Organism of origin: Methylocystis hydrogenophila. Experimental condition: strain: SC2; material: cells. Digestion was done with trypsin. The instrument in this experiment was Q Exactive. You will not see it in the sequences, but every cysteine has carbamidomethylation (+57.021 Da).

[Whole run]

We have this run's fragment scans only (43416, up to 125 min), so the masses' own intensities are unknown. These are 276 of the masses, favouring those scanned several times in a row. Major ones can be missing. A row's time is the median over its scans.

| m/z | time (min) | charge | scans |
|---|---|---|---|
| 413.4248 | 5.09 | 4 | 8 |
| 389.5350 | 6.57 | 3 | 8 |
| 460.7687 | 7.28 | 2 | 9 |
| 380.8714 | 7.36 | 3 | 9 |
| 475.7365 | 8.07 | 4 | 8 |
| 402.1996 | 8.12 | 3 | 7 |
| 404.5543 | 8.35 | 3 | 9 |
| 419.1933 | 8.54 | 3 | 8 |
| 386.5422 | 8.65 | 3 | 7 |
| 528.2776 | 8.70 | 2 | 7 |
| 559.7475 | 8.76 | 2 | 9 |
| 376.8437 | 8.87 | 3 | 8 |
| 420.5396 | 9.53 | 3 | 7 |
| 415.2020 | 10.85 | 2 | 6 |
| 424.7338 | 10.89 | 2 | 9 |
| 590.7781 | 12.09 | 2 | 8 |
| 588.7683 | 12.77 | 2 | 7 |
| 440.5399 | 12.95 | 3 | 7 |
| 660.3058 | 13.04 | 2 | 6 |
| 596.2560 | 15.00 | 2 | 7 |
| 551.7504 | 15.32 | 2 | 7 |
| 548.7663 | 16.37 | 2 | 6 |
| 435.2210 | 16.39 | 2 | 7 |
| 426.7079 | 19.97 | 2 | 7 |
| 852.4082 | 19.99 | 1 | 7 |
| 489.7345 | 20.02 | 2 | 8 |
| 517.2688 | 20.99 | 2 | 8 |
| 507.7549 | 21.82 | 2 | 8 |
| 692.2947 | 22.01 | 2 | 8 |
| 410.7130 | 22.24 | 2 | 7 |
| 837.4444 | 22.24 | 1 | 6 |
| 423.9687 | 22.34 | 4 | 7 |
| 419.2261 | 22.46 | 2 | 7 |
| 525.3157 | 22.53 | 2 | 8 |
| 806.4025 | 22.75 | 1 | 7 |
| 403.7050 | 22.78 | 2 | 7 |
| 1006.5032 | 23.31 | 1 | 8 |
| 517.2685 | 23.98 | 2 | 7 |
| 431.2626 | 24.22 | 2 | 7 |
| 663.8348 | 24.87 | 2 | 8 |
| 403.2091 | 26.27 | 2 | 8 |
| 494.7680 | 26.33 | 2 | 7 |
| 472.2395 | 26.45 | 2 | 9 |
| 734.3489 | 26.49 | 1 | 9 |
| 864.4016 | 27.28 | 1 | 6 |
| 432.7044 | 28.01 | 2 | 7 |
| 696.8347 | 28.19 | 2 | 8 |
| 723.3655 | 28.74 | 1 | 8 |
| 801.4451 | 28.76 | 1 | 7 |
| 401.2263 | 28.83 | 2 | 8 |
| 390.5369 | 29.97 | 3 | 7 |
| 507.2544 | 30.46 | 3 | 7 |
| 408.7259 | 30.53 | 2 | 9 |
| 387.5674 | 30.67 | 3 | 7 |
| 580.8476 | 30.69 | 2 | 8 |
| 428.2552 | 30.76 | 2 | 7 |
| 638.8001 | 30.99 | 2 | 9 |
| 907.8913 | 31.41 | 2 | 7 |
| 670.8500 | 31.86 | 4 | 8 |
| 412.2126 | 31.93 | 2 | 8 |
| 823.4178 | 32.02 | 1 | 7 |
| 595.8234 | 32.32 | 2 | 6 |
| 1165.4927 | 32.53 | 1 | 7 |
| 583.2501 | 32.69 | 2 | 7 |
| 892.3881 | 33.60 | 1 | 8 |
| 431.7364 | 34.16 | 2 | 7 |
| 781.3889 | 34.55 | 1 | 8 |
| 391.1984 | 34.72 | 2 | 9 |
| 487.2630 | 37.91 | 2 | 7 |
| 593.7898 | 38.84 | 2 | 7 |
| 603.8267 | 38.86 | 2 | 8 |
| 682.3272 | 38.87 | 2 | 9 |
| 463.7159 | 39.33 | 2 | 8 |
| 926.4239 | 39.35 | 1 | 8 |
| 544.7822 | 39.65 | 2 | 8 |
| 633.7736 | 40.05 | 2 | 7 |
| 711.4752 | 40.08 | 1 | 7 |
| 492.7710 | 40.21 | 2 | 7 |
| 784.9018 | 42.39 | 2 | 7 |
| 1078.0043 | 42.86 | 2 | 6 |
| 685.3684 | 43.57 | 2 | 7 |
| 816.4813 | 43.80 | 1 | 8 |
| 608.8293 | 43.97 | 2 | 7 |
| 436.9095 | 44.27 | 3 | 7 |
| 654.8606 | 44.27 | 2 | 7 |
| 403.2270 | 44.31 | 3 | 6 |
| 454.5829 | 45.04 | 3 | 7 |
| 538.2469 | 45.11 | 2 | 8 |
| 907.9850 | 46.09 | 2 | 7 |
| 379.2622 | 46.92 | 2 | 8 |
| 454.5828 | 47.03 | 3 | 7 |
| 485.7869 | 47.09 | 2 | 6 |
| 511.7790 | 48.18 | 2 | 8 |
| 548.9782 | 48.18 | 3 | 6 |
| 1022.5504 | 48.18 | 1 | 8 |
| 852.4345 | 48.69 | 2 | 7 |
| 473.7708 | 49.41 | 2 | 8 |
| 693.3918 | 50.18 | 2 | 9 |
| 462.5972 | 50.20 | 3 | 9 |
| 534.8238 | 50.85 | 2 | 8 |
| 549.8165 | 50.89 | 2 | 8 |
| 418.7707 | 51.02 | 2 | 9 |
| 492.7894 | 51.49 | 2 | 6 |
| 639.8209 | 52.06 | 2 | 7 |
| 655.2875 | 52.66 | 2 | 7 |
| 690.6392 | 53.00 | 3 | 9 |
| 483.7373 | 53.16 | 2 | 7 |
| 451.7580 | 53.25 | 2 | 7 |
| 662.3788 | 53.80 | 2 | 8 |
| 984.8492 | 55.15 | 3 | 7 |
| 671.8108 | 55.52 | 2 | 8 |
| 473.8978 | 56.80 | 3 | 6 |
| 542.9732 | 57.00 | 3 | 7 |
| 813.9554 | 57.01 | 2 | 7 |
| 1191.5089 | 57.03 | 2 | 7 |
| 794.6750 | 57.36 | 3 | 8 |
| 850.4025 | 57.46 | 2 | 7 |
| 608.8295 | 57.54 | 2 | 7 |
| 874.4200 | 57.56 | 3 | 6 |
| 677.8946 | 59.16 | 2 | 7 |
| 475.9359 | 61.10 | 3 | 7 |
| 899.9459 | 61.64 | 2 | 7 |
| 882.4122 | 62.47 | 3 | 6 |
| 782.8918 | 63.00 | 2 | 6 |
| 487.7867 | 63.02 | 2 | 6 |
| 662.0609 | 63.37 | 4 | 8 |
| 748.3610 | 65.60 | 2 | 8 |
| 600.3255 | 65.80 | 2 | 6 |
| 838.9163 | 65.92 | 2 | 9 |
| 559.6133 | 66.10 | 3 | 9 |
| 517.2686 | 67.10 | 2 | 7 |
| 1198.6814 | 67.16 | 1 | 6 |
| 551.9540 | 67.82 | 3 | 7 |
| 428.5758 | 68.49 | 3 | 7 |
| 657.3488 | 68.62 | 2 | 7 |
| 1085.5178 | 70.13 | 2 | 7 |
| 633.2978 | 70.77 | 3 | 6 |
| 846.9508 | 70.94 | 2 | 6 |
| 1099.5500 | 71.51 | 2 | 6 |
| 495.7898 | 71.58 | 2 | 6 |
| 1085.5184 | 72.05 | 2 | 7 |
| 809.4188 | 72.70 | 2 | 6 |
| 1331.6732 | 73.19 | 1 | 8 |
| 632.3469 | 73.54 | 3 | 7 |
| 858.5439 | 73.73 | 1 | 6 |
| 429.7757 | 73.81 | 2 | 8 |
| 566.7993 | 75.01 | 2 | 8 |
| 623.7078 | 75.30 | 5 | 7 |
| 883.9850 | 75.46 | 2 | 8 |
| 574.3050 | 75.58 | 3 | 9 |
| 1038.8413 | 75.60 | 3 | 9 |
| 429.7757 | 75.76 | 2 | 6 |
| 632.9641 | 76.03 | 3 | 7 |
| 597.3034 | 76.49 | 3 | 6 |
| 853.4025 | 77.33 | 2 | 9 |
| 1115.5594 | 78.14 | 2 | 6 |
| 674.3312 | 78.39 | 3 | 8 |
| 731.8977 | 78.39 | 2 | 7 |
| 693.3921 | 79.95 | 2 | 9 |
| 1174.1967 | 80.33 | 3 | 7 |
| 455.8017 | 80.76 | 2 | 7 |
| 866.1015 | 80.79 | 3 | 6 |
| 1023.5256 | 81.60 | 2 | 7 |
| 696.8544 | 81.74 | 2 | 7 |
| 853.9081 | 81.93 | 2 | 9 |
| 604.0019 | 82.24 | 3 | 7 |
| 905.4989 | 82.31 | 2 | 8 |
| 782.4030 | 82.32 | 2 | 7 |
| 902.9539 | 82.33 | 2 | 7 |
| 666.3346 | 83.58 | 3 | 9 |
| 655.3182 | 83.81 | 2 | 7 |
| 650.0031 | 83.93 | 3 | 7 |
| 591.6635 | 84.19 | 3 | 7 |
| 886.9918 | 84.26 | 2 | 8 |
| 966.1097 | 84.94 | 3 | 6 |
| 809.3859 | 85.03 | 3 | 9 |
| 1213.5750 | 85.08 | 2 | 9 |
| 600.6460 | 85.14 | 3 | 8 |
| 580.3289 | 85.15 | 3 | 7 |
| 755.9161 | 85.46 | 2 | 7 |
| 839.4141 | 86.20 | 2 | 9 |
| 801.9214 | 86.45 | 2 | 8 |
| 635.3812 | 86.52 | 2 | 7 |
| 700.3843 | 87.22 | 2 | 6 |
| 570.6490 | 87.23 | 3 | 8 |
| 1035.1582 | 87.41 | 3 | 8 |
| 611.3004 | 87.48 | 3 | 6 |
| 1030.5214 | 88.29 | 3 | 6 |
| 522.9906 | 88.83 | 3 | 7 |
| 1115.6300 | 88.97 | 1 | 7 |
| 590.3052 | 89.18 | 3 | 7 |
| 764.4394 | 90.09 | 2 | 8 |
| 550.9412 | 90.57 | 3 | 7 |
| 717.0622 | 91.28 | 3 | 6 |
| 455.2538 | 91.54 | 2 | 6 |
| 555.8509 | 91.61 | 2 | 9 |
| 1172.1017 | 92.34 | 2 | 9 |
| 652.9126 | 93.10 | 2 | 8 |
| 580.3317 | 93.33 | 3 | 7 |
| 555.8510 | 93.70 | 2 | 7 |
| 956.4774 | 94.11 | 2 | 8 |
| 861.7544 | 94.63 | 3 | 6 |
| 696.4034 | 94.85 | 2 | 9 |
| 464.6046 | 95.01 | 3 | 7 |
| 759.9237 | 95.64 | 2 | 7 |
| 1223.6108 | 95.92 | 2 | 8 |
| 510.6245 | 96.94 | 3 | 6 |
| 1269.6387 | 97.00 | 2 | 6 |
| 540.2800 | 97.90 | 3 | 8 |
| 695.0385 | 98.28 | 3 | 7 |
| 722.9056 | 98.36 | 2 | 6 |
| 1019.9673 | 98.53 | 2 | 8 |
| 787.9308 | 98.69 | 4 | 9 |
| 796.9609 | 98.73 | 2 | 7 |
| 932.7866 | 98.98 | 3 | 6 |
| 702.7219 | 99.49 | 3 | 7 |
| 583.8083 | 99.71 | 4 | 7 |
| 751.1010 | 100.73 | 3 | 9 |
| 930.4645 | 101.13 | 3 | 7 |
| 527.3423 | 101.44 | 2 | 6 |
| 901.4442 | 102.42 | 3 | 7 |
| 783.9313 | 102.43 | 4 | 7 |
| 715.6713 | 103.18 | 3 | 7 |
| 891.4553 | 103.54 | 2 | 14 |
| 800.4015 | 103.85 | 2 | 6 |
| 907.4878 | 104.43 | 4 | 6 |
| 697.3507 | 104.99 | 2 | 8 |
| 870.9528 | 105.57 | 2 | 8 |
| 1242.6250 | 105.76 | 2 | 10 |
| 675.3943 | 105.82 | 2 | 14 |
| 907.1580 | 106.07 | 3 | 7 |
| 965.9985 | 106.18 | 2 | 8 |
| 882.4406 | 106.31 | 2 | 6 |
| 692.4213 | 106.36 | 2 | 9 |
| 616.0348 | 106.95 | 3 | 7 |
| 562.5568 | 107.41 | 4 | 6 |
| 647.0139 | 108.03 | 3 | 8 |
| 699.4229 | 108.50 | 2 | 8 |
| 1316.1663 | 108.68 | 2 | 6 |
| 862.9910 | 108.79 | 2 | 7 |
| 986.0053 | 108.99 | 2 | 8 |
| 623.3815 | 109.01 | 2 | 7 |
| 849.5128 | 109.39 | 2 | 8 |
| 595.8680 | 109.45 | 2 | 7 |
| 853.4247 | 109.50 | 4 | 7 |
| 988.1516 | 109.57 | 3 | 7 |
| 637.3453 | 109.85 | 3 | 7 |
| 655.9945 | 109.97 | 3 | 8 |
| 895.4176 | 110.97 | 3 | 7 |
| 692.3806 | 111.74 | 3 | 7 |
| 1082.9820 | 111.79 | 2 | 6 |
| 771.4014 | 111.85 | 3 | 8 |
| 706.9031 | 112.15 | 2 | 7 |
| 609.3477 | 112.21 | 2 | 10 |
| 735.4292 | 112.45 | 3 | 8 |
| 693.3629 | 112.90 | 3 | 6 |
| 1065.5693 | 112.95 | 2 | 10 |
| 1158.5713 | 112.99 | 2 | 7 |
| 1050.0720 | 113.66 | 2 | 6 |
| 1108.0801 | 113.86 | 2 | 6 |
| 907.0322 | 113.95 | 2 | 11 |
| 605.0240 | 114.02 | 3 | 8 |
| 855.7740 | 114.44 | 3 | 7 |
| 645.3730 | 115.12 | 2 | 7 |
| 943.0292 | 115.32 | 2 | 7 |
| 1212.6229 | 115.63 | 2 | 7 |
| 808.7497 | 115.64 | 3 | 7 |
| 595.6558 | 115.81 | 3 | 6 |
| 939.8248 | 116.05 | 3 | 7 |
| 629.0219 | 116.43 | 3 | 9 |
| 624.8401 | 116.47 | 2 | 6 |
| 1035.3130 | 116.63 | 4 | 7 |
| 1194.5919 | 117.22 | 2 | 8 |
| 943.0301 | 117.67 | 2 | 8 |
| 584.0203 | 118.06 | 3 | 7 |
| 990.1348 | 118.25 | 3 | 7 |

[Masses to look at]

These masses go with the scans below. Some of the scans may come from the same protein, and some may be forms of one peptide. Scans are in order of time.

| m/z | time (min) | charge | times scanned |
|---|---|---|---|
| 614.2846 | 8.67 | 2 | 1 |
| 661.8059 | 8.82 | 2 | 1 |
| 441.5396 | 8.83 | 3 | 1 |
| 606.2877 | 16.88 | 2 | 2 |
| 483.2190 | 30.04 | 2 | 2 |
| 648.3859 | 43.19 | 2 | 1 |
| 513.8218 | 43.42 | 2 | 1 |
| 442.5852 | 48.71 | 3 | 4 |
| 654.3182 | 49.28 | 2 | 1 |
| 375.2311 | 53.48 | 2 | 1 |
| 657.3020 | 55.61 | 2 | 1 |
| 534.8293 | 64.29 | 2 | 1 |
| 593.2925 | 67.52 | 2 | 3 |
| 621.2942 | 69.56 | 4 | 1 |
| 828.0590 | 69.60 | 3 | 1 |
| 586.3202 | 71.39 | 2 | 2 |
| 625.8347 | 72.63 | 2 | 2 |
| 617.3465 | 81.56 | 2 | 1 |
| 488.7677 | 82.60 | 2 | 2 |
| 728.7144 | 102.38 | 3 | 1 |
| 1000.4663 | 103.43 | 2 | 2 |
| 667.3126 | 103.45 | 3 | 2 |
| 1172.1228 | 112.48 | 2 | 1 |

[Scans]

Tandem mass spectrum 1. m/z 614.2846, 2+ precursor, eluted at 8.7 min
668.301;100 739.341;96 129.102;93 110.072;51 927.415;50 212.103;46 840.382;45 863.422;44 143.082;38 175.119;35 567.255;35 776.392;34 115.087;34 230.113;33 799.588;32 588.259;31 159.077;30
Call: AASASTATGTM[Oxidation]SR, 99%
Labelled peaks: y1 +R at 175.12, y5 at 567.26, y6 +T at 668.30, y7 +A at 739.34, y8 +T at 840.38, y9 +S at 927.42, b2 +AA at 143.08, b3 +S at 230.11, y8-CH4SO at 776.39, y9-CH4SO at 863.42, b3-H2O at 212.10, a2 at 115.09, int. AS at 159.08

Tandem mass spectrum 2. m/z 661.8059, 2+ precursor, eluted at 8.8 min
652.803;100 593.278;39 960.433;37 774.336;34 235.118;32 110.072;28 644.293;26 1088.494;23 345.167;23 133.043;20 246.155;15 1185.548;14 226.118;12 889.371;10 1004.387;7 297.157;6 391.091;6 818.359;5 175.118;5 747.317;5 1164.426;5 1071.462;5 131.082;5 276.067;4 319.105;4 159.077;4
Call: HPQAAANED[Methyl]EAR, 45%; else HPQAAANE[Methyl]DEAR, 20%; else HPQAAANEDE[Methyl]AR, 20%
The peaks do not settle the modification site.
Labelled peaks for the leading candidate: y1 +R at 175.12, y2 +A at 246.16, y6 at 747.32, y7 +A at 818.36, y9 +AA at 960.43, y10 +Q at 1088.49, y11 +P at 1185.55, y11^2+ at 593.28, b2 +HP at 235.12, y10-NH3 at 1071.46, b3-H2O at 345.17, p-H2O^2+ at 652.80, int. PQ at 226.12, int. PQA at 297.16, Imm-H at 110.07

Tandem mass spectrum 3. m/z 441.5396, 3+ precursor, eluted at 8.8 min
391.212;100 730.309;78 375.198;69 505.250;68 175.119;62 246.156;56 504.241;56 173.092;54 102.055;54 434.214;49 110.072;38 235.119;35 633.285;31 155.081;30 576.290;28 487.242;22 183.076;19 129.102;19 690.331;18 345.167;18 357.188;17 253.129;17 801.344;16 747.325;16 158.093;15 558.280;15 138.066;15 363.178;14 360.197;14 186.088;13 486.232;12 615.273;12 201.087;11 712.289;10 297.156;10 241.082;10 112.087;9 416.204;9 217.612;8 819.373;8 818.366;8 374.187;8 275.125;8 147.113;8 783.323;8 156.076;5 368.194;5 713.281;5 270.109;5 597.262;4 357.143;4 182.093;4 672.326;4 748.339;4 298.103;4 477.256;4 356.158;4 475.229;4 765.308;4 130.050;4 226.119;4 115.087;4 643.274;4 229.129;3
Call: none found

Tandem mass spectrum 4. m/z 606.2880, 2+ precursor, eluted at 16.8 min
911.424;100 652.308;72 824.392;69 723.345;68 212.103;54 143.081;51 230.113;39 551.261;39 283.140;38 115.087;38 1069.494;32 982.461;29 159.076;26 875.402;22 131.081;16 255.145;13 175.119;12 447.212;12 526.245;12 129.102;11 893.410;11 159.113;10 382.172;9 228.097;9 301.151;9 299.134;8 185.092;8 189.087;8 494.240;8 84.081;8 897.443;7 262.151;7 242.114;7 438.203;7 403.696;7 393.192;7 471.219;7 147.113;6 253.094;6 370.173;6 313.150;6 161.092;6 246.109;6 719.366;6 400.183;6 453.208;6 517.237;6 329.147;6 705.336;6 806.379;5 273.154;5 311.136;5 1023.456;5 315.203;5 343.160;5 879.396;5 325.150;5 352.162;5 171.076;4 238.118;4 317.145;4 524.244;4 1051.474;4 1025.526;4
Relative to scan 1, this peptide measures about 15.99 Da lighter. Recurring here: scan 1's b2, b3 and y1. Moved by the same mass: that scan's y5 to 551.26, y6 to 652.31, y7 to 723.35, y8 to 824.39, y9 to 911.42.
Call: AASASTATGTMSR, 99%
Labelled peaks: y1 +R at 175.12, y2 +S at 262.15, y3 +M at 393.19, y4 +T at 494.24, y5 +G at 551.26, y6 +T at 652.31, y7 +A at 723.35, y8 +T at 824.39, y9 +S at 911.42, y10 +A at 982.46, y11 +S at 1069.49, b2 +AA at 143.08, b3 +S at 230.11, b4 +A at 301.15, y7-H2O at 705.34, y8-H2O at 806.38, y8-H2O^2+ at 403.70, y9-H2O at 893.41, y9-H2O^2+ at 447.21, y11-H2O at 1051.47, y11-H2O^2+ at 526.25, b3-H2O at 212.10, b4-H2O at 283.14, b5-H2O at 370.17, b6-H2O at 471.22, a2 at 115.09, a4 at 273.15, int. AS-CO at 131.08, int. AS at 159.08, int. ST-CO at 161.09, int. ST-H2O at 171.08, int. ST at 189.09, int. SAS-H2O at 228.10, int. SAS at 246.11, int. ASAS at 317.15

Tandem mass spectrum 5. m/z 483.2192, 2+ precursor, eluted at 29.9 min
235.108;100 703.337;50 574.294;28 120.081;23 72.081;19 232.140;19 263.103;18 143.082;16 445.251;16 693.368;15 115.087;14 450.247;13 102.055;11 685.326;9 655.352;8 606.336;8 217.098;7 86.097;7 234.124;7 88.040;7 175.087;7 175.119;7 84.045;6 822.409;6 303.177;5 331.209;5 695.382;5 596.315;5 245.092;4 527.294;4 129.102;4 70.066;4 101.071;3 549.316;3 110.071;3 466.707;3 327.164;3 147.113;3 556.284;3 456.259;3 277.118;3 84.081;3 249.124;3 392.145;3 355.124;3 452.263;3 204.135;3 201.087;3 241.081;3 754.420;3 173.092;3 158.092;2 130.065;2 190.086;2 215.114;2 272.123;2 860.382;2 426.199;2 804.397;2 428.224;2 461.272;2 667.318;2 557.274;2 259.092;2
Call: DFEENVGR, 99%
Labelled peaks: y1 +R at 175.12, y2 +G at 232.14, y3 +V at 331.21, y4 +N at 445.25, y5 +E at 574.29, y6 +E at 703.34, b2 +DF at 263.10, b3 +E at 392.15, y1-NH3 at 158.09, y2-NH3 at 215.11, y4-NH3 at 428.22, y5-H2O at 556.28, y6-H2O at 685.33, b2-H2O at 245.09, a1 at 88.04, a2 at 235.11, int. EE-H2O at 241.08, int. FE-CO at 249.12, int. EE at 259.09, int. FE at 277.12, Imm-V at 72.08, Imm-E-H2O at 84.05, Imm-E at 102.06, Imm-F at 120.08

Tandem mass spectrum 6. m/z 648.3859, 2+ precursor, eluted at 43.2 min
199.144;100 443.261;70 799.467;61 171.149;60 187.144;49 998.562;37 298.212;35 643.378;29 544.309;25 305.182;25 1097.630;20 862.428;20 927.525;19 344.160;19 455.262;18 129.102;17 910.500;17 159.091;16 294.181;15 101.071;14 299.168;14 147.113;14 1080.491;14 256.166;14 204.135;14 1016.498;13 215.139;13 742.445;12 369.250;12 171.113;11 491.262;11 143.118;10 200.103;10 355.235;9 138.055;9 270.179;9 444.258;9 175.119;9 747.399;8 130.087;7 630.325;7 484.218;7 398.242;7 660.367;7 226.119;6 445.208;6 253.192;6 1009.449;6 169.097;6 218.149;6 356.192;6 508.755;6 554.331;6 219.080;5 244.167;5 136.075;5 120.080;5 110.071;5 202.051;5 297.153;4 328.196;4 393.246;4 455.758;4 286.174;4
Call: VVVAQGVVTPQAK, 99%
Labelled peaks: y1 +K at 147.11, y2 +A at 218.15, y4 +PQ at 443.26, y5 +T at 544.31, y6 +V at 643.38, y7 +V at 742.45, y8 +G at 799.47, y9 +Q at 927.53, y10 +A at 998.56, y11 +V at 1097.63, b2 +VV at 199.14, b3 +V at 298.21, b4 +A at 369.25, b6 +QG at 554.33, y1-H2O at 129.10, y1-NH3 at 130.09, y3-H2O at 328.20, y9-NH3 at 910.50, y9-H2O^2+ at 455.26, y9-NH3^2+ at 455.76, a2 at 171.15, int. VA-CO at 143.12, int. VA at 171.11, int. AQ at 200.10, int. PQ at 226.12, int. GVV at 256.17, int. VVA at 270.18, int. PQA at 297.15, int. VAQG at 356.19, int. VVAQ at 398.24, Imm-Q at 101.07

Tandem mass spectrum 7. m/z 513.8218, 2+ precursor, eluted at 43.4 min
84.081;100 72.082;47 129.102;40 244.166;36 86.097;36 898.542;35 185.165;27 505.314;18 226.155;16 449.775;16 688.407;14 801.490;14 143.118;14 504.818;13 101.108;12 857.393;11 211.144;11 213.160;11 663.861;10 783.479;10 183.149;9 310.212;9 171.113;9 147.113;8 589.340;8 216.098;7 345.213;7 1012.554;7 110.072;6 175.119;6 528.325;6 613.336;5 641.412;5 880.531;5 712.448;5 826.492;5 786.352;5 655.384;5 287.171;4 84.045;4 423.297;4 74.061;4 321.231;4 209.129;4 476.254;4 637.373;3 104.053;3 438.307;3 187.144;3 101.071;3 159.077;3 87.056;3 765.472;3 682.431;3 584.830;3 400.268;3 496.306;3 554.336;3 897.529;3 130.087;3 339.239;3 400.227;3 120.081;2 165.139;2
Call: KPLVLMTPK, 99%
Labelled peaks: y1 +K at 147.11, y2 +P at 244.17, y3 +T at 345.21, y4 +M at 476.25, y5 +L at 589.34, y6 +V at 688.41, y7 +L at 801.49, y8 +P at 898.54, y8^2+ at 449.78, b2 +KP at 226.16, b3 +L at 339.24, b4 +V at 438.31, b6 +LM at 682.43, b7 +T at 783.48, b8 +P at 880.53, y1-H2O at 129.10, y1-NH3 at 130.09, b2-NH3 at 209.13, b3-H2O at 321.23, b4-NH3^2+ at 211.14, b7-H2O at 765.47, a1 at 101.11, p-H2O^2+ at 504.82, p-NH3^2+ at 505.31, int. PLV at 310.21, int. PLVL at 423.30, int. PLVLM at 554.34, int. PLVLMT at 655.38, Imm-V at 72.08, Imm-T at 74.06, Imm-K-NH3 at 84.08, Imm-L/I at 86.10, Imm-M at 104.05
Another precursor seems to contribute: VLTGGVDANALQRPK [z=3] - b2 at 213.16, y3 at 400.27, y4 at 528.33, y5 at 641.41, y6 at 712.45, y7 at 826.49, y8 at 897.53, y9 at 1012.55

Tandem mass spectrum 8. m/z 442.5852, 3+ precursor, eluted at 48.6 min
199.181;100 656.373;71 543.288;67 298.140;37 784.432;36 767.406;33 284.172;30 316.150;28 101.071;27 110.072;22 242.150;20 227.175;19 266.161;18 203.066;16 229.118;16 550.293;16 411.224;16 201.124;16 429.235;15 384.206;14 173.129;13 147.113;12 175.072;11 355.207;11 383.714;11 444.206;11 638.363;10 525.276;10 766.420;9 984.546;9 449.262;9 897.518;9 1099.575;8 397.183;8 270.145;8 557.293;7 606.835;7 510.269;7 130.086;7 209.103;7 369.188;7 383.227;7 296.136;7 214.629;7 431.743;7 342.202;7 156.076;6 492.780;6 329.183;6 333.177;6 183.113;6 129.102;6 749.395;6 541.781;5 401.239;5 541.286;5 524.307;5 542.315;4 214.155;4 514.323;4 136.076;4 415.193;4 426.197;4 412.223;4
Call: no peptide assigned

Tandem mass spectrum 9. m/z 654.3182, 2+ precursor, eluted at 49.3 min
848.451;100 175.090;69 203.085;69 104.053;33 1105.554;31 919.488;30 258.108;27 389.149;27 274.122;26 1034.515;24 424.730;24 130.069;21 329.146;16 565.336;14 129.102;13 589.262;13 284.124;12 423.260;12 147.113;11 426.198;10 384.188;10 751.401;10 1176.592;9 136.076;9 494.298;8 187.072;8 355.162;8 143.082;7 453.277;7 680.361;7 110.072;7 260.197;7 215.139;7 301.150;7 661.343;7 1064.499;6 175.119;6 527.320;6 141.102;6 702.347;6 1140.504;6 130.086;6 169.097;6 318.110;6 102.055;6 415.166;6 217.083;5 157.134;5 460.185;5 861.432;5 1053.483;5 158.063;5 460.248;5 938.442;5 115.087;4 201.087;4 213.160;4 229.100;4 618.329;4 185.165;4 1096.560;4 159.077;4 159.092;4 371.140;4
Call: MAADAPADAAYLK, 99%
Labelled peaks: y1 +K at 147.11, y2 +L at 260.20, y3 +Y at 423.26, y4 +A at 494.30, y5 +A at 565.34, y6 +D at 680.36, y7 +A at 751.40, y8 +P at 848.45, y8^2+ at 424.73, y9 +A at 919.49, y9^2+ at 460.25, y10 +D at 1034.52, y11 +A at 1105.55, y12 +A at 1176.59, b2 +MA at 203.09, b3 +A at 274.12, b4 +D at 389.15, b5 +A at 460.19, y1-H2O at 129.10, y1-NH3 at 130.09, b4-H2O at 371.14, a2 at 175.09, int. AA-CO at 115.09, int. AP-CO at 141.10, int. AA at 143.08, int. AD-CO at 159.08, int. AP at 169.10, int. AD at 187.07, int. AAD at 258.11, int. DAP at 284.12, int. AADA at 329.15, int. ADAP at 355.16, int. PADAA at 426.20, int. PADAAY at 589.26, Imm-M at 104.05, Imm-Y at 136.08

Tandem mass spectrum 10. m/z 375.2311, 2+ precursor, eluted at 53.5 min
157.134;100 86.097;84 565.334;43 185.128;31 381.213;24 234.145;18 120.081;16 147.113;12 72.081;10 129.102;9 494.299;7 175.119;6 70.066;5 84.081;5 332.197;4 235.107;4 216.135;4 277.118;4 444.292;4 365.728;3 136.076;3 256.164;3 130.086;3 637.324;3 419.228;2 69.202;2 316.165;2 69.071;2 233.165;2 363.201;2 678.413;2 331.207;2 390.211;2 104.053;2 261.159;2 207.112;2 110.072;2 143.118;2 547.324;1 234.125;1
Call: AIAIFSK, 99%
Labelled peaks: y1 +K at 147.11, y2 +S at 234.15, y3 +F at 381.21, y4 +I at 494.30, y5 +A at 565.33, y6 +I at 678.41, b2 +AI at 185.13, b3 +A at 256.16, y1-H2O at 129.10, y1-NH3 at 130.09, y2-H2O at 216.14, y3-H2O at 363.20, y5-H2O at 547.32, a2 at 157.13, int. FS-CO at 207.11, int. IF-CO at 233.17, int. FS at 235.11, int. IF at 261.16, int. AIF at 332.20, int. AIFS at 419.23, Imm-K-NH3 at 84.08, Imm-L/I at 86.10, Imm-F at 120.08

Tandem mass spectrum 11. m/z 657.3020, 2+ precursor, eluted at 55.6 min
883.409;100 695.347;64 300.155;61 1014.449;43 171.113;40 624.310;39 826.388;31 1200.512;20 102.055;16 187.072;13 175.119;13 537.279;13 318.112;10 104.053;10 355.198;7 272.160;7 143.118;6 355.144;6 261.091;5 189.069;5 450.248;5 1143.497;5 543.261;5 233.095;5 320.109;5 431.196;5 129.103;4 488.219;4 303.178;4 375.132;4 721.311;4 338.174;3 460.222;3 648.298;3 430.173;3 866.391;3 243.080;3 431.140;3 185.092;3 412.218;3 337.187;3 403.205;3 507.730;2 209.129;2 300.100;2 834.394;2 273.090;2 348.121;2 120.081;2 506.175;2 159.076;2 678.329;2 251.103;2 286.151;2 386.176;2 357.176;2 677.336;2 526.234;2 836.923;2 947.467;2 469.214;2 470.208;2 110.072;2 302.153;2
Call: LGEMGMASSFQR, 99%
Labelled peaks: y1 +R at 175.12, y2 +Q at 303.18, y3 +F at 450.25, y4 +S at 537.28, y5 +S at 624.31, y6 +A at 695.35, y7 +M at 826.39, y8 +G at 883.41, y9 +M at 1014.45, y9^2+ at 507.73, y10 +E at 1143.50, y11 +G at 1200.51, b2 +LG at 171.11, b3 +E at 300.16, b4 +M at 431.20, b5 +G at 488.22, y2-NH3 at 286.15, y6-H2O at 677.34, y8-NH3 at 866.39, b5-H2O at 470.21, a2 at 143.12, a3 at 272.16, a5 at 460.22, p-H2O^2+ at 648.30, int. AS at 159.08, int. GE at 187.07, int. MG at 189.07, int. EM-CO at 233.10, int. EM-H2O at 243.08, int. EM at 261.09, int. GEM-H2O at 300.10, int. GEM at 318.11, int. MGM at 320.11, int. GEMG at 375.13, Imm-E at 102.06, Imm-M at 104.05, Imm-F at 120.08

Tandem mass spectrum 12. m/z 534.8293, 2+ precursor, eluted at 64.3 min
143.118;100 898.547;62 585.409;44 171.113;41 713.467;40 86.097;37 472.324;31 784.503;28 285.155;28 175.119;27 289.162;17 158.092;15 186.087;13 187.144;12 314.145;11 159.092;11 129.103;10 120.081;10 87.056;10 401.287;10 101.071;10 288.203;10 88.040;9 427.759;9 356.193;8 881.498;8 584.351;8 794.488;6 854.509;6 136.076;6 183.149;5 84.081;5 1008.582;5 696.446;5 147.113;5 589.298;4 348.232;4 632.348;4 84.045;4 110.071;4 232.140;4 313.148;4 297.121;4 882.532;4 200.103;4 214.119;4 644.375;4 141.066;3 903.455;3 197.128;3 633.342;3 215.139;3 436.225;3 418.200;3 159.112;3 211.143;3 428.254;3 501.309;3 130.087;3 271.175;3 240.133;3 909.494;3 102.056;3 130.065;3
Call: AVNAQLAILR, 99%
Labelled peaks: y1 +R at 175.12, y2 +L at 288.20, y3 +I at 401.29, y4 +A at 472.32, y5 +L at 585.41, y6 +Q at 713.47, y7 +A at 784.50, y8 +N at 898.55, b2 +AV at 171.11, b3 +N at 285.16, b4 +A at 356.19, y1-NH3 at 158.09, y2-NH3 at 271.18, y6-NH3 at 696.45, a2 at 143.12, int. NA at 186.09, int. AQ at 200.10, int. VN at 214.12, int. NAQ at 314.15, Imm-Q-NH3 at 84.05, Imm-L/I at 86.10, Imm-N at 87.06, Imm-Q at 101.07

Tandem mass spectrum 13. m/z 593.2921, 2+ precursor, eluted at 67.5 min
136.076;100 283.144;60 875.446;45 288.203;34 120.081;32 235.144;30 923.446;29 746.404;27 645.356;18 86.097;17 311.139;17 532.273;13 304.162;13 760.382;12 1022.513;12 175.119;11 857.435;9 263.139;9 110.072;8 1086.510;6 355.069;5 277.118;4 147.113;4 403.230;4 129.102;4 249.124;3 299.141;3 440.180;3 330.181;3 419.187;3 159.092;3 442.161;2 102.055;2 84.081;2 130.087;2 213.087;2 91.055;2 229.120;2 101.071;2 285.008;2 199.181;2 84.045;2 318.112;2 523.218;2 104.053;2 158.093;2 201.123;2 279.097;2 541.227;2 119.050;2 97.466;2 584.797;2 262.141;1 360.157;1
Call: VYYDLLDER, 95%
Labelled peaks: y1 +R at 175.12, y2 +E at 304.16, y3 +D at 419.19, y4 +L at 532.27, y5 +L at 645.36, y6 +D at 760.38, y7 +Y at 923.45, y8 +Y at 1086.51, b2 +VY at 263.14, b4 +YD at 541.23, y1-NH3 at 158.09, b4-H2O at 523.22, a2 at 235.14, int. DL-CO at 201.12, int. DL at 229.12, int. YD at 279.10, int. YYD at 442.16, Imm-E-H2O at 84.05, Imm-L/I at 86.10, Imm-E at 102.06, Imm-Y at 136.08

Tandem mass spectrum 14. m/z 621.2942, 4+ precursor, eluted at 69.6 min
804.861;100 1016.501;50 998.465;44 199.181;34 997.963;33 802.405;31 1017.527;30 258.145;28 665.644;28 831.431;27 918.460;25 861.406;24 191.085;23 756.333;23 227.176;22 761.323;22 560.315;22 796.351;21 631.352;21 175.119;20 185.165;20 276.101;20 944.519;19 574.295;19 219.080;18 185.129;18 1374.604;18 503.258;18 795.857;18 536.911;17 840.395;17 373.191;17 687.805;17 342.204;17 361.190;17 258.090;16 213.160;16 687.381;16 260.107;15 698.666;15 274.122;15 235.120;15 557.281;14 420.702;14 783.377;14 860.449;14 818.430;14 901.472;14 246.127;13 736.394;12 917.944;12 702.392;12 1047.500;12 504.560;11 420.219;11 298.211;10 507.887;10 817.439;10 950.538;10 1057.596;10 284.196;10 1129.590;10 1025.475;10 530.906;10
Call: MSGLVCLLPHGYEGQGPEHSSAR, 99%
Labelled peaks: y1 +R at 175.12, y4 +SSA at 420.22, y5 +H at 557.28, y7 +PE at 783.38, y8 +G at 840.40, y8^2+ at 420.70, y10 +GQ at 1025.48, y13 +GYE at 1374.60, y13^2+ at 687.81, y14^2+ +H at 756.33, y14^3+ at 504.56, y15^2+ +P at 804.86, y15^3+ at 536.91, y16^2+ +L at 861.41, y17^2+ +L at 917.94, y18^2+ +C at 997.96, y18^3+ at 665.64, y19^2+ +V at 1047.50, y19^3+ at 698.67, b2 +MS at 219.08, b3 +G at 276.10, y15-H2O^2+ at 795.86, y15-NH3^2+ at 796.35, b3-H2O at 258.09, b11-H2O^2+ at 574.30, a2 at 191.09, int. LV-CO at 185.17, int. LL-CO at 199.18, int. LV at 213.16, int. LL at 227.18, int. PH at 235.12, int. CL-CO at 246.13, int. SGL at 258.15, int. VC at 260.11, int. CL at 274.12, int. LVC at 373.19, y18^2+ iso1 at 998.47
Another precursor seems to contribute: IALLENNVISR [z=2] - b2 at 185.13, b3 at 298.21, y6 at 702.39, y7 at 831.43, y8 at 944.52, y9 at 1057.60

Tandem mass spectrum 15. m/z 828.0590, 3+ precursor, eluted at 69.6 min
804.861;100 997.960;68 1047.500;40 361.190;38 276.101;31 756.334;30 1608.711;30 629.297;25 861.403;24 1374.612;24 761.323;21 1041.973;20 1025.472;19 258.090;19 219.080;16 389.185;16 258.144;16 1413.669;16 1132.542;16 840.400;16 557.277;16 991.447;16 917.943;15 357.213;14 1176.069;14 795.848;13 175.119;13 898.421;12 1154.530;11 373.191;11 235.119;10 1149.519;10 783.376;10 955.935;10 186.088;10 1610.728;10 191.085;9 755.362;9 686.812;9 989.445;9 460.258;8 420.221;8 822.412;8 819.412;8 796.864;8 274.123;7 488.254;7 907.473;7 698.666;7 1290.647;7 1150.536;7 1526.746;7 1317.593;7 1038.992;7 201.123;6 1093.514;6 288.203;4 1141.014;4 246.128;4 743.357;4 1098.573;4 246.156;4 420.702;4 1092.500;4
Same neutral mass as scan 14, at another charge and at about the same time. The peaks in common include scan 14's y10, y13, y14^2+, y15^2+, y16^2+, y17^2+, y18^2+ and y19^2+.
Call: MSGLVCLLPHGYEGQGPEHSSAR, 99%
Labelled peaks: y1 +R at 175.12, y2 +A at 246.16, y4 +SS at 420.22, y5 +H at 557.28, y7 +PE at 783.38, y8 +G at 840.40, y8^2+ at 420.70, y10 +GQ at 1025.47, y11 +E at 1154.53, y12 +Y at 1317.59, y13 +G at 1374.61, y14^2+ +H at 756.33, y15 +P at 1608.71, y15^2+ at 804.86, y16^2+ +L at 861.40, y17^2+ +L at 917.94, y18^2+ +C at 997.96, y19^2+ +V at 1047.50, y21^2+ +GL at 1132.54, y21^3+ at 755.36, y22^2+ +S at 1176.07, b2 +MS at 219.08, b3 +G at 276.10, b4 +L at 389.19, b5 +V at 488.25, y15-H2O^2+ at 795.85, y18-NH3^2+ at 989.45, y19-NH3^2+ at 1038.99, b3-H2O at 258.09, b7-H2O at 743.36, a2 at 191.09, a4 at 361.19, a5 at 460.26, int. GQ at 186.09, int. PH at 235.12, int. CL-CO at 246.13, int. SGL at 258.14, int. CL at 274.12, int. SGLV at 357.21, int. LVC at 373.19

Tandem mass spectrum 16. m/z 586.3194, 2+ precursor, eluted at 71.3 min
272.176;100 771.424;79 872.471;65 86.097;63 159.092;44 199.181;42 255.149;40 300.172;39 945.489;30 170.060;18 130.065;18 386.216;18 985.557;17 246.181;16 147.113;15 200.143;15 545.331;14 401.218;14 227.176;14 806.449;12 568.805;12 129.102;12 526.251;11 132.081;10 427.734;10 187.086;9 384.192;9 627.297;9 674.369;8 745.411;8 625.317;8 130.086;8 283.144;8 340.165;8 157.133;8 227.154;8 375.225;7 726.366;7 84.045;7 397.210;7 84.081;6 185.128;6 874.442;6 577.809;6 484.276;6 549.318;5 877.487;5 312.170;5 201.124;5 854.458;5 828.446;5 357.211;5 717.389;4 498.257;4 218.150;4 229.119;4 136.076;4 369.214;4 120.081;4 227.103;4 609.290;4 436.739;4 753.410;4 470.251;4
Call: WLTPEGIEVK, 99%
Labelled peaks: y1 +K at 147.11, y2 +V at 246.18, y3 +E at 375.23, y5 +GI at 545.33, y6 +E at 674.37, y7 +P at 771.42, y7^2+ at 386.22, y8 +T at 872.47, y8^2+ at 436.74, y9 +L at 985.56, b2 +WL at 300.17, b3 +T at 401.22, y1-H2O at 129.10, y1-NH3 at 130.09, y3-H2O at 357.21, y7-H2O at 753.41, y8-H2O at 854.46, y8-H2O^2+ at 427.73, y9-H2O^2+ at 484.28, a2 at 272.18, p-NH3^2+ at 577.81, int. EV-CO at 201.12, int. PE at 227.10, int. EV at 229.12, int. PEGI at 397.21, int. PEGIE at 526.25, int. PEGIEV at 625.32, Imm-E-H2O at 84.05, Imm-K-NH3 at 84.08, Imm-L/I at 86.10, Imm-W at 159.09

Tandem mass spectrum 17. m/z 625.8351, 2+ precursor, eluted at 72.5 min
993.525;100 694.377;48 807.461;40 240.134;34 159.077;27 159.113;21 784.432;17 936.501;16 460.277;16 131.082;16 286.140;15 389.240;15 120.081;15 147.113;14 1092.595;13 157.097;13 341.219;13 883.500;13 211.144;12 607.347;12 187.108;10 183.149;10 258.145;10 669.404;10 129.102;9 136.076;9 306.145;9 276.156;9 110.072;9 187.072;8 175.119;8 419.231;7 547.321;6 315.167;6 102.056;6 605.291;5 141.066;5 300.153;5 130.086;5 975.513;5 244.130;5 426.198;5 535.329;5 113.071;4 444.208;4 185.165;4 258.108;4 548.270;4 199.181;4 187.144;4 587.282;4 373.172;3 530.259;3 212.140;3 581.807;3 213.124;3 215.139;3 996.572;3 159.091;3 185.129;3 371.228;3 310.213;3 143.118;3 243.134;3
Call: ASVGEISFALEK, 99%
Labelled peaks: y1 +K at 147.11, y2 +E at 276.16, y3 +L at 389.24, y4 +A at 460.28, y5 +F at 607.35, y6 +S at 694.38, y7 +I at 807.46, y8 +E at 936.50, y9 +G at 993.53, y10 +V at 1092.60, b2 +AS at 159.08, b3 +V at 258.15, b4 +G at 315.17, b5 +E at 444.21, b10 at 975.51, y1-H2O at 129.10, y1-NH3 at 130.09, y3-H2O at 371.23, y11-NH3^2+ at 581.81, b2-H2O at 141.07, b3-H2O at 240.13, b5-H2O at 426.20, a2 at 131.08, int. VG at 157.10, int. SV-CO at 159.11, int. AL at 185.13, int. GE at 187.07, int. SV at 187.11, int. EI-CO at 215.14, int. EI at 243.13, int. SVG at 244.13, int. VGE at 286.14, int. GEI at 300.15, int. SFA at 306.15, int. SVGE at 373.17, int. ISFA at 419.23, Imm-E at 102.06, Imm-F at 120.08

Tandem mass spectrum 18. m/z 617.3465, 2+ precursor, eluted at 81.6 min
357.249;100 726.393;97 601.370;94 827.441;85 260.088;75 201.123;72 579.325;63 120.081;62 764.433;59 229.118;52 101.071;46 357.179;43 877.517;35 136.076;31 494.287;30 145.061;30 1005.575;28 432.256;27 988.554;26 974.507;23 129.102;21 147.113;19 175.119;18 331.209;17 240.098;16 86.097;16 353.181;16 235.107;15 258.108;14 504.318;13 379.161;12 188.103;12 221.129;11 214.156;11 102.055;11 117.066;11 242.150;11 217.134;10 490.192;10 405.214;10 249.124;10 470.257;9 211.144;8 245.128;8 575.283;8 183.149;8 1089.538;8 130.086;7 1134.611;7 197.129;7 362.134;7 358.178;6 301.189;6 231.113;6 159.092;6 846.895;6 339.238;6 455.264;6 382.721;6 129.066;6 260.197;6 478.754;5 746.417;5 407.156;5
Call: VEQLYPFPLK, 99%
Labelled peaks: y1 +K at 147.11, y2 +L at 260.20, y3 +P at 357.25, y4 +F at 504.32, y5 +P at 601.37, y5^2+ at 301.19, y6 +Y at 764.43, y6^2+ at 382.72, y7 +L at 877.52, y8 +Q at 1005.58, y9 +E at 1134.61, b2 +VE at 229.12, b3 +Q at 357.18, b4 +L at 470.26, y1-H2O at 129.10, y1-NH3 at 130.09, y3-H2O at 339.24, y8-NH3 at 988.55, a2 at 201.12, int. PL-CO at 183.15, int. PL at 211.14, int. QL-CO at 214.16, int. PF-CO at 217.13, int. EQ-H2O at 240.10, int. QL at 242.15, int. PF at 245.13, int. EQ at 258.11, int. QLY at 405.21, int. PFPL at 455.26, Imm-L/I at 86.10, Imm-Q at 101.07, Imm-E at 102.06, Imm-F at 120.08, Imm-Y at 136.08

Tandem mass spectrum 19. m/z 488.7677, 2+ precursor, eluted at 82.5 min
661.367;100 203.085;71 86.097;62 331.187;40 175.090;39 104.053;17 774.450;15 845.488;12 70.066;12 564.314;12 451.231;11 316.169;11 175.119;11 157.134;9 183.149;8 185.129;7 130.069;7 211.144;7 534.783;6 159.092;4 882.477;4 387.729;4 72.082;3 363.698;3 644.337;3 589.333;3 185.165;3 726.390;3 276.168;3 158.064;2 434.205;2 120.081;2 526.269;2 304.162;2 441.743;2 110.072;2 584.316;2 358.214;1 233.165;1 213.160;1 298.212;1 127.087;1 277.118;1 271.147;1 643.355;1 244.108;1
Call: unidentified

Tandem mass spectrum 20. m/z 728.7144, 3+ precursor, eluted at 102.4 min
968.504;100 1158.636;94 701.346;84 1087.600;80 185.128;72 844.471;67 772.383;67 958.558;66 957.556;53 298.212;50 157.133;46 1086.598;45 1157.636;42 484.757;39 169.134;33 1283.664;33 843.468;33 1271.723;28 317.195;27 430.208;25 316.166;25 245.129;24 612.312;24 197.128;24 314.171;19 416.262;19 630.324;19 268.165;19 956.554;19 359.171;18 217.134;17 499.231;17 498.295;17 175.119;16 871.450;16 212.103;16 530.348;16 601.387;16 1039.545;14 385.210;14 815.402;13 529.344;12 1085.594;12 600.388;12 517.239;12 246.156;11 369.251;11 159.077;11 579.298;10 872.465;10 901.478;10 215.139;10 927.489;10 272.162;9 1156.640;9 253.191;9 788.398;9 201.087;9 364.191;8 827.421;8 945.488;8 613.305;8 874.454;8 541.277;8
Call: SAIPNFASIPFAPVAPEQEAK, 99%
Labelled peaks: y6 at 701.35, y7 +A at 772.38, y8 +V at 871.45, y9 +P at 968.50, y9^2+ at 484.76, y10 +A at 1039.55, y12 +PF at 1283.66, b2 +SA at 159.08, b3 +I at 272.16, b6 +PNF at 630.32, b8 +AS at 788.40, b9 +I at 901.48, b6-H2O at 612.31, int. APV at 268.17, int. PFA at 316.17, int. PNF at 359.17, int. PNFA at 430.21, int. PNFAS at 517.24

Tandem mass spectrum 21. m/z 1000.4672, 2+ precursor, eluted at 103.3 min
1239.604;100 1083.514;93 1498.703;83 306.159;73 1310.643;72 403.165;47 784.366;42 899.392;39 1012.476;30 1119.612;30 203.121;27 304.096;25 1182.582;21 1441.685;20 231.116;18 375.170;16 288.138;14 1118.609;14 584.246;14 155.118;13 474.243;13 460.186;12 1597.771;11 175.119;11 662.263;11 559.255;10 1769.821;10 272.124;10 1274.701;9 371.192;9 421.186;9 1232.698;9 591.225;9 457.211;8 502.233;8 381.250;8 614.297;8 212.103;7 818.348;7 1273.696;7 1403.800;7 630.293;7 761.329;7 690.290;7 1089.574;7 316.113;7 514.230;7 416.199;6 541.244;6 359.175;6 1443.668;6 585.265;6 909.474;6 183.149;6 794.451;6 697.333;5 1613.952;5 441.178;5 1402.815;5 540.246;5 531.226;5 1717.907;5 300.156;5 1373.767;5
Call: VMGDVGMAGVAIDSIYDMR, 99%
Labelled peaks: y1 +R at 175.12, y2 +M at 306.16, y3 +D at 421.19, y4 +Y at 584.25, y5 +I at 697.33, y6 +S at 784.37, y7 +D at 899.39, y8 +I at 1012.48, y9 +A at 1083.51, y10 +V at 1182.58, y11 +G at 1239.60, y12 +A at 1310.64, y13 +M at 1441.69, y14 +G at 1498.70, y15 +V at 1597.77, y17 +GD at 1769.82, b2 +VM at 231.12, b3 +G at 288.14, b4 +D at 403.17, b5 +V at 502.23, b6 +G at 559.26, b7 +M at 690.29, b8 +A at 761.33, b9 +G at 818.35, b6-H2O at 541.24, a2 at 203.12, a4 at 375.17, int. GDV at 272.12, int. AID at 300.16, int. MGD at 304.10, int. VGMA at 359.18

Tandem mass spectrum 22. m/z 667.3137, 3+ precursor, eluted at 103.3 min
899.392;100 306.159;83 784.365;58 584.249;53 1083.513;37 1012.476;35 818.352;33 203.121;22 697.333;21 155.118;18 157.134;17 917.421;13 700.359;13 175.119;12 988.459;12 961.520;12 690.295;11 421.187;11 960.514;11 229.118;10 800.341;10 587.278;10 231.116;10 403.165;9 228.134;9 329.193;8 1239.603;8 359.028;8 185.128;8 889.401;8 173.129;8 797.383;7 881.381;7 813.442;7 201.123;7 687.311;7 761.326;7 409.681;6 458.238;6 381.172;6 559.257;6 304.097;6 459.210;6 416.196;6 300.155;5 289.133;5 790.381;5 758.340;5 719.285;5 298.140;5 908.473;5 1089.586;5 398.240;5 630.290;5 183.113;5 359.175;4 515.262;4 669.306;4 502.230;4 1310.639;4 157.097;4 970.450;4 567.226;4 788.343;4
The same neutral mass as scan 21, in a different charge state and at about the same time. The peaks in common include that scan's y4, y5, y6, y7, y8, y9, y11 and y12.
Call: VMGDVGMAGVAIDSIYDMR, 99%
Labelled peaks: y1 +R at 175.12, y2 +M at 306.16, y3 +D at 421.19, y4 +Y at 584.25, y5 +I at 697.33, y6 +S at 784.37, y7 +D at 899.39, y8 +I at 1012.48, y9 +A at 1083.51, y11 +GV at 1239.60, y12 +A at 1310.64, b2 +VM at 231.12, b4 +GD at 403.17, b5 +V at 502.23, b6 +G at 559.26, b7 +M at 690.30, b8 +A at 761.33, b9 +G at 818.35, b10 +V at 917.42, b11 +A at 988.46, y2-NH3 at 289.13, y4-NH3 at 567.23, y7-H2O at 881.38, y15-H2O^2+ at 790.38, b9-H2O at 800.34, b11-H2O at 970.45, a2 at 203.12, int. VG at 157.10, int. AI-CO at 157.13, int. SI-CO at 173.13, int. SI-H2O at 183.11, int. AI at 185.13, int. SI at 201.12, int. AGV at 228.13, int. ID at 229.12, int. AID at 300.16, int. MGD at 304.10, int. VGMA at 359.18
Another precursor seems to contribute: NPADQTVAIQFLLEEGPR [z=3] - y3 at 329.19, y4 at 458.24, y5 at 587.28, y6 at 700.36, b8 at 797.38, y7 at 813.44, y8 at 960.51

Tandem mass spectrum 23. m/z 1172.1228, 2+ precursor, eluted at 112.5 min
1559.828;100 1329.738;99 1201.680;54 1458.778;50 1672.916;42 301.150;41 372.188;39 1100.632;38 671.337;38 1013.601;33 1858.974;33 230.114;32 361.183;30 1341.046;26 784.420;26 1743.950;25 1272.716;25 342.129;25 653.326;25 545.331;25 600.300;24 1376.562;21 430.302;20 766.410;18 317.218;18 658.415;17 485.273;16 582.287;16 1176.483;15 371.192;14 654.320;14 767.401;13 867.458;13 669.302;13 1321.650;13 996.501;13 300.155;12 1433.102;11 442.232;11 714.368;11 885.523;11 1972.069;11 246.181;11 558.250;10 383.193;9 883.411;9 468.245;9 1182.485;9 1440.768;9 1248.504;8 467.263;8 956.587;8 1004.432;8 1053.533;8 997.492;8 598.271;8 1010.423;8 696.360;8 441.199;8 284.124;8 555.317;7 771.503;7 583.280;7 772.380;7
Call: no peptide assigned

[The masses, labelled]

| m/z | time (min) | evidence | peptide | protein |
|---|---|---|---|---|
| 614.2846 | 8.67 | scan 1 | AASASTATGTM[Oxidation]SR | 2-oxoglutarate dehydrogenase E1 component (A0ABX6EH51) |
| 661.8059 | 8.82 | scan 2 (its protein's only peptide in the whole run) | HPQAAANED[Methyl]EAR (site uncertain) | Uncharacterized protein (A0ABX6EIU6) (rests on one peptide) |
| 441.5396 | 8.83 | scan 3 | no label | - |
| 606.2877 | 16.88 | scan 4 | AASASTATGTMSR | 2-oxoglutarate dehydrogenase E1 component (A0ABX6EH51) |
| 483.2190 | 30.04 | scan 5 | DFEENVGR | Methylmalonyl-CoA mutase (A0A3G8M797) |
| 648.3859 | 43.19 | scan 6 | VVVAQGVVTPQAK | ccmI |
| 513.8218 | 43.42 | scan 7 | KPLVLMTPK | 2-oxoglutarate dehydrogenase E1 component (A0ABX6EH51) |
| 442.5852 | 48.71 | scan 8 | no label | - |
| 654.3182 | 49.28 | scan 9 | MAADAPADAAYLK | ccmI |
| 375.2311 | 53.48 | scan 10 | AIAIFSK | ccmI |
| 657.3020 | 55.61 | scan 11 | LGEMGMASSFQR | 2-oxoglutarate dehydrogenase E1 component (A0ABX6EH51) |
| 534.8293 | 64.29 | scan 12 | AVNAQLAILR | ccmI |
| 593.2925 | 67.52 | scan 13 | VYYDLLDER | 2-oxoglutarate dehydrogenase E1 component (A0ABX6EH51) |
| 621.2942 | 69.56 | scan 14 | MSGLVCLLPHGYEGQGPEHSSAR | 2-oxoglutarate dehydrogenase E1 component (A0ABX6EH51) |
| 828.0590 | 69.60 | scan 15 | MSGLVCLLPHGYEGQGPEHSSAR | 2-oxoglutarate dehydrogenase E1 component (A0ABX6EH51) |
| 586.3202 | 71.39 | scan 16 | WLTPEGIEVK | Methylmalonyl-CoA mutase (A0A3G8M797) |
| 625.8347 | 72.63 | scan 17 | ASVGEISFALEK | Methylmalonyl-CoA mutase (A0A3G8M797) |
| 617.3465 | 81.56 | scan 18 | VEQLYPFPLK | 2-oxoglutarate dehydrogenase E1 component (A0ABX6EH51) |
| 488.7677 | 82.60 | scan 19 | no label | - |
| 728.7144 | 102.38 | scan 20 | SAIPNFASIPFAPVAPEQEAK | a variant or close relative of Methylmalonyl-CoA mutase (A0A3G8M797) |
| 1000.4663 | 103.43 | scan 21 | VMGDVGMAGVAIDSIYDMR | Methylmalonyl-CoA mutase (A0A3G8M797) |
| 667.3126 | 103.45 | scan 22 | VMGDVGMAGVAIDSIYDMR | Methylmalonyl-CoA mutase (A0A3G8M797) |
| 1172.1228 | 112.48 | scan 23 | no label | - |

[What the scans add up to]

- Scans 1, 4, 7, 11, 13, 14, 15 and 18: 6 peptides of 2-oxoglutarate dehydrogenase E1 component (F7D13_08680, A0ABX6EH51, Methylocystis rosea). These scans cover residues 761-783, 821-829, 841-852, 884-892, 905-914 and 968-980 of its 995 residues.
- Scans 5, 16, 17, 20, 21 and 22: 5 peptides of Methylmalonyl-CoA mutase (EHO51_10705, A0A3G8M797, Methylocystis rosea) or of its close relatives.
- Scans 6, 9, 10 and 12: 4 peptides of C-type cytochrome biogenesis protein CcmI (ccmI, A0ABX6EKK6, Methylocystis rosea). These scans cover residues 196-208 and 241-270 of its 371 residues.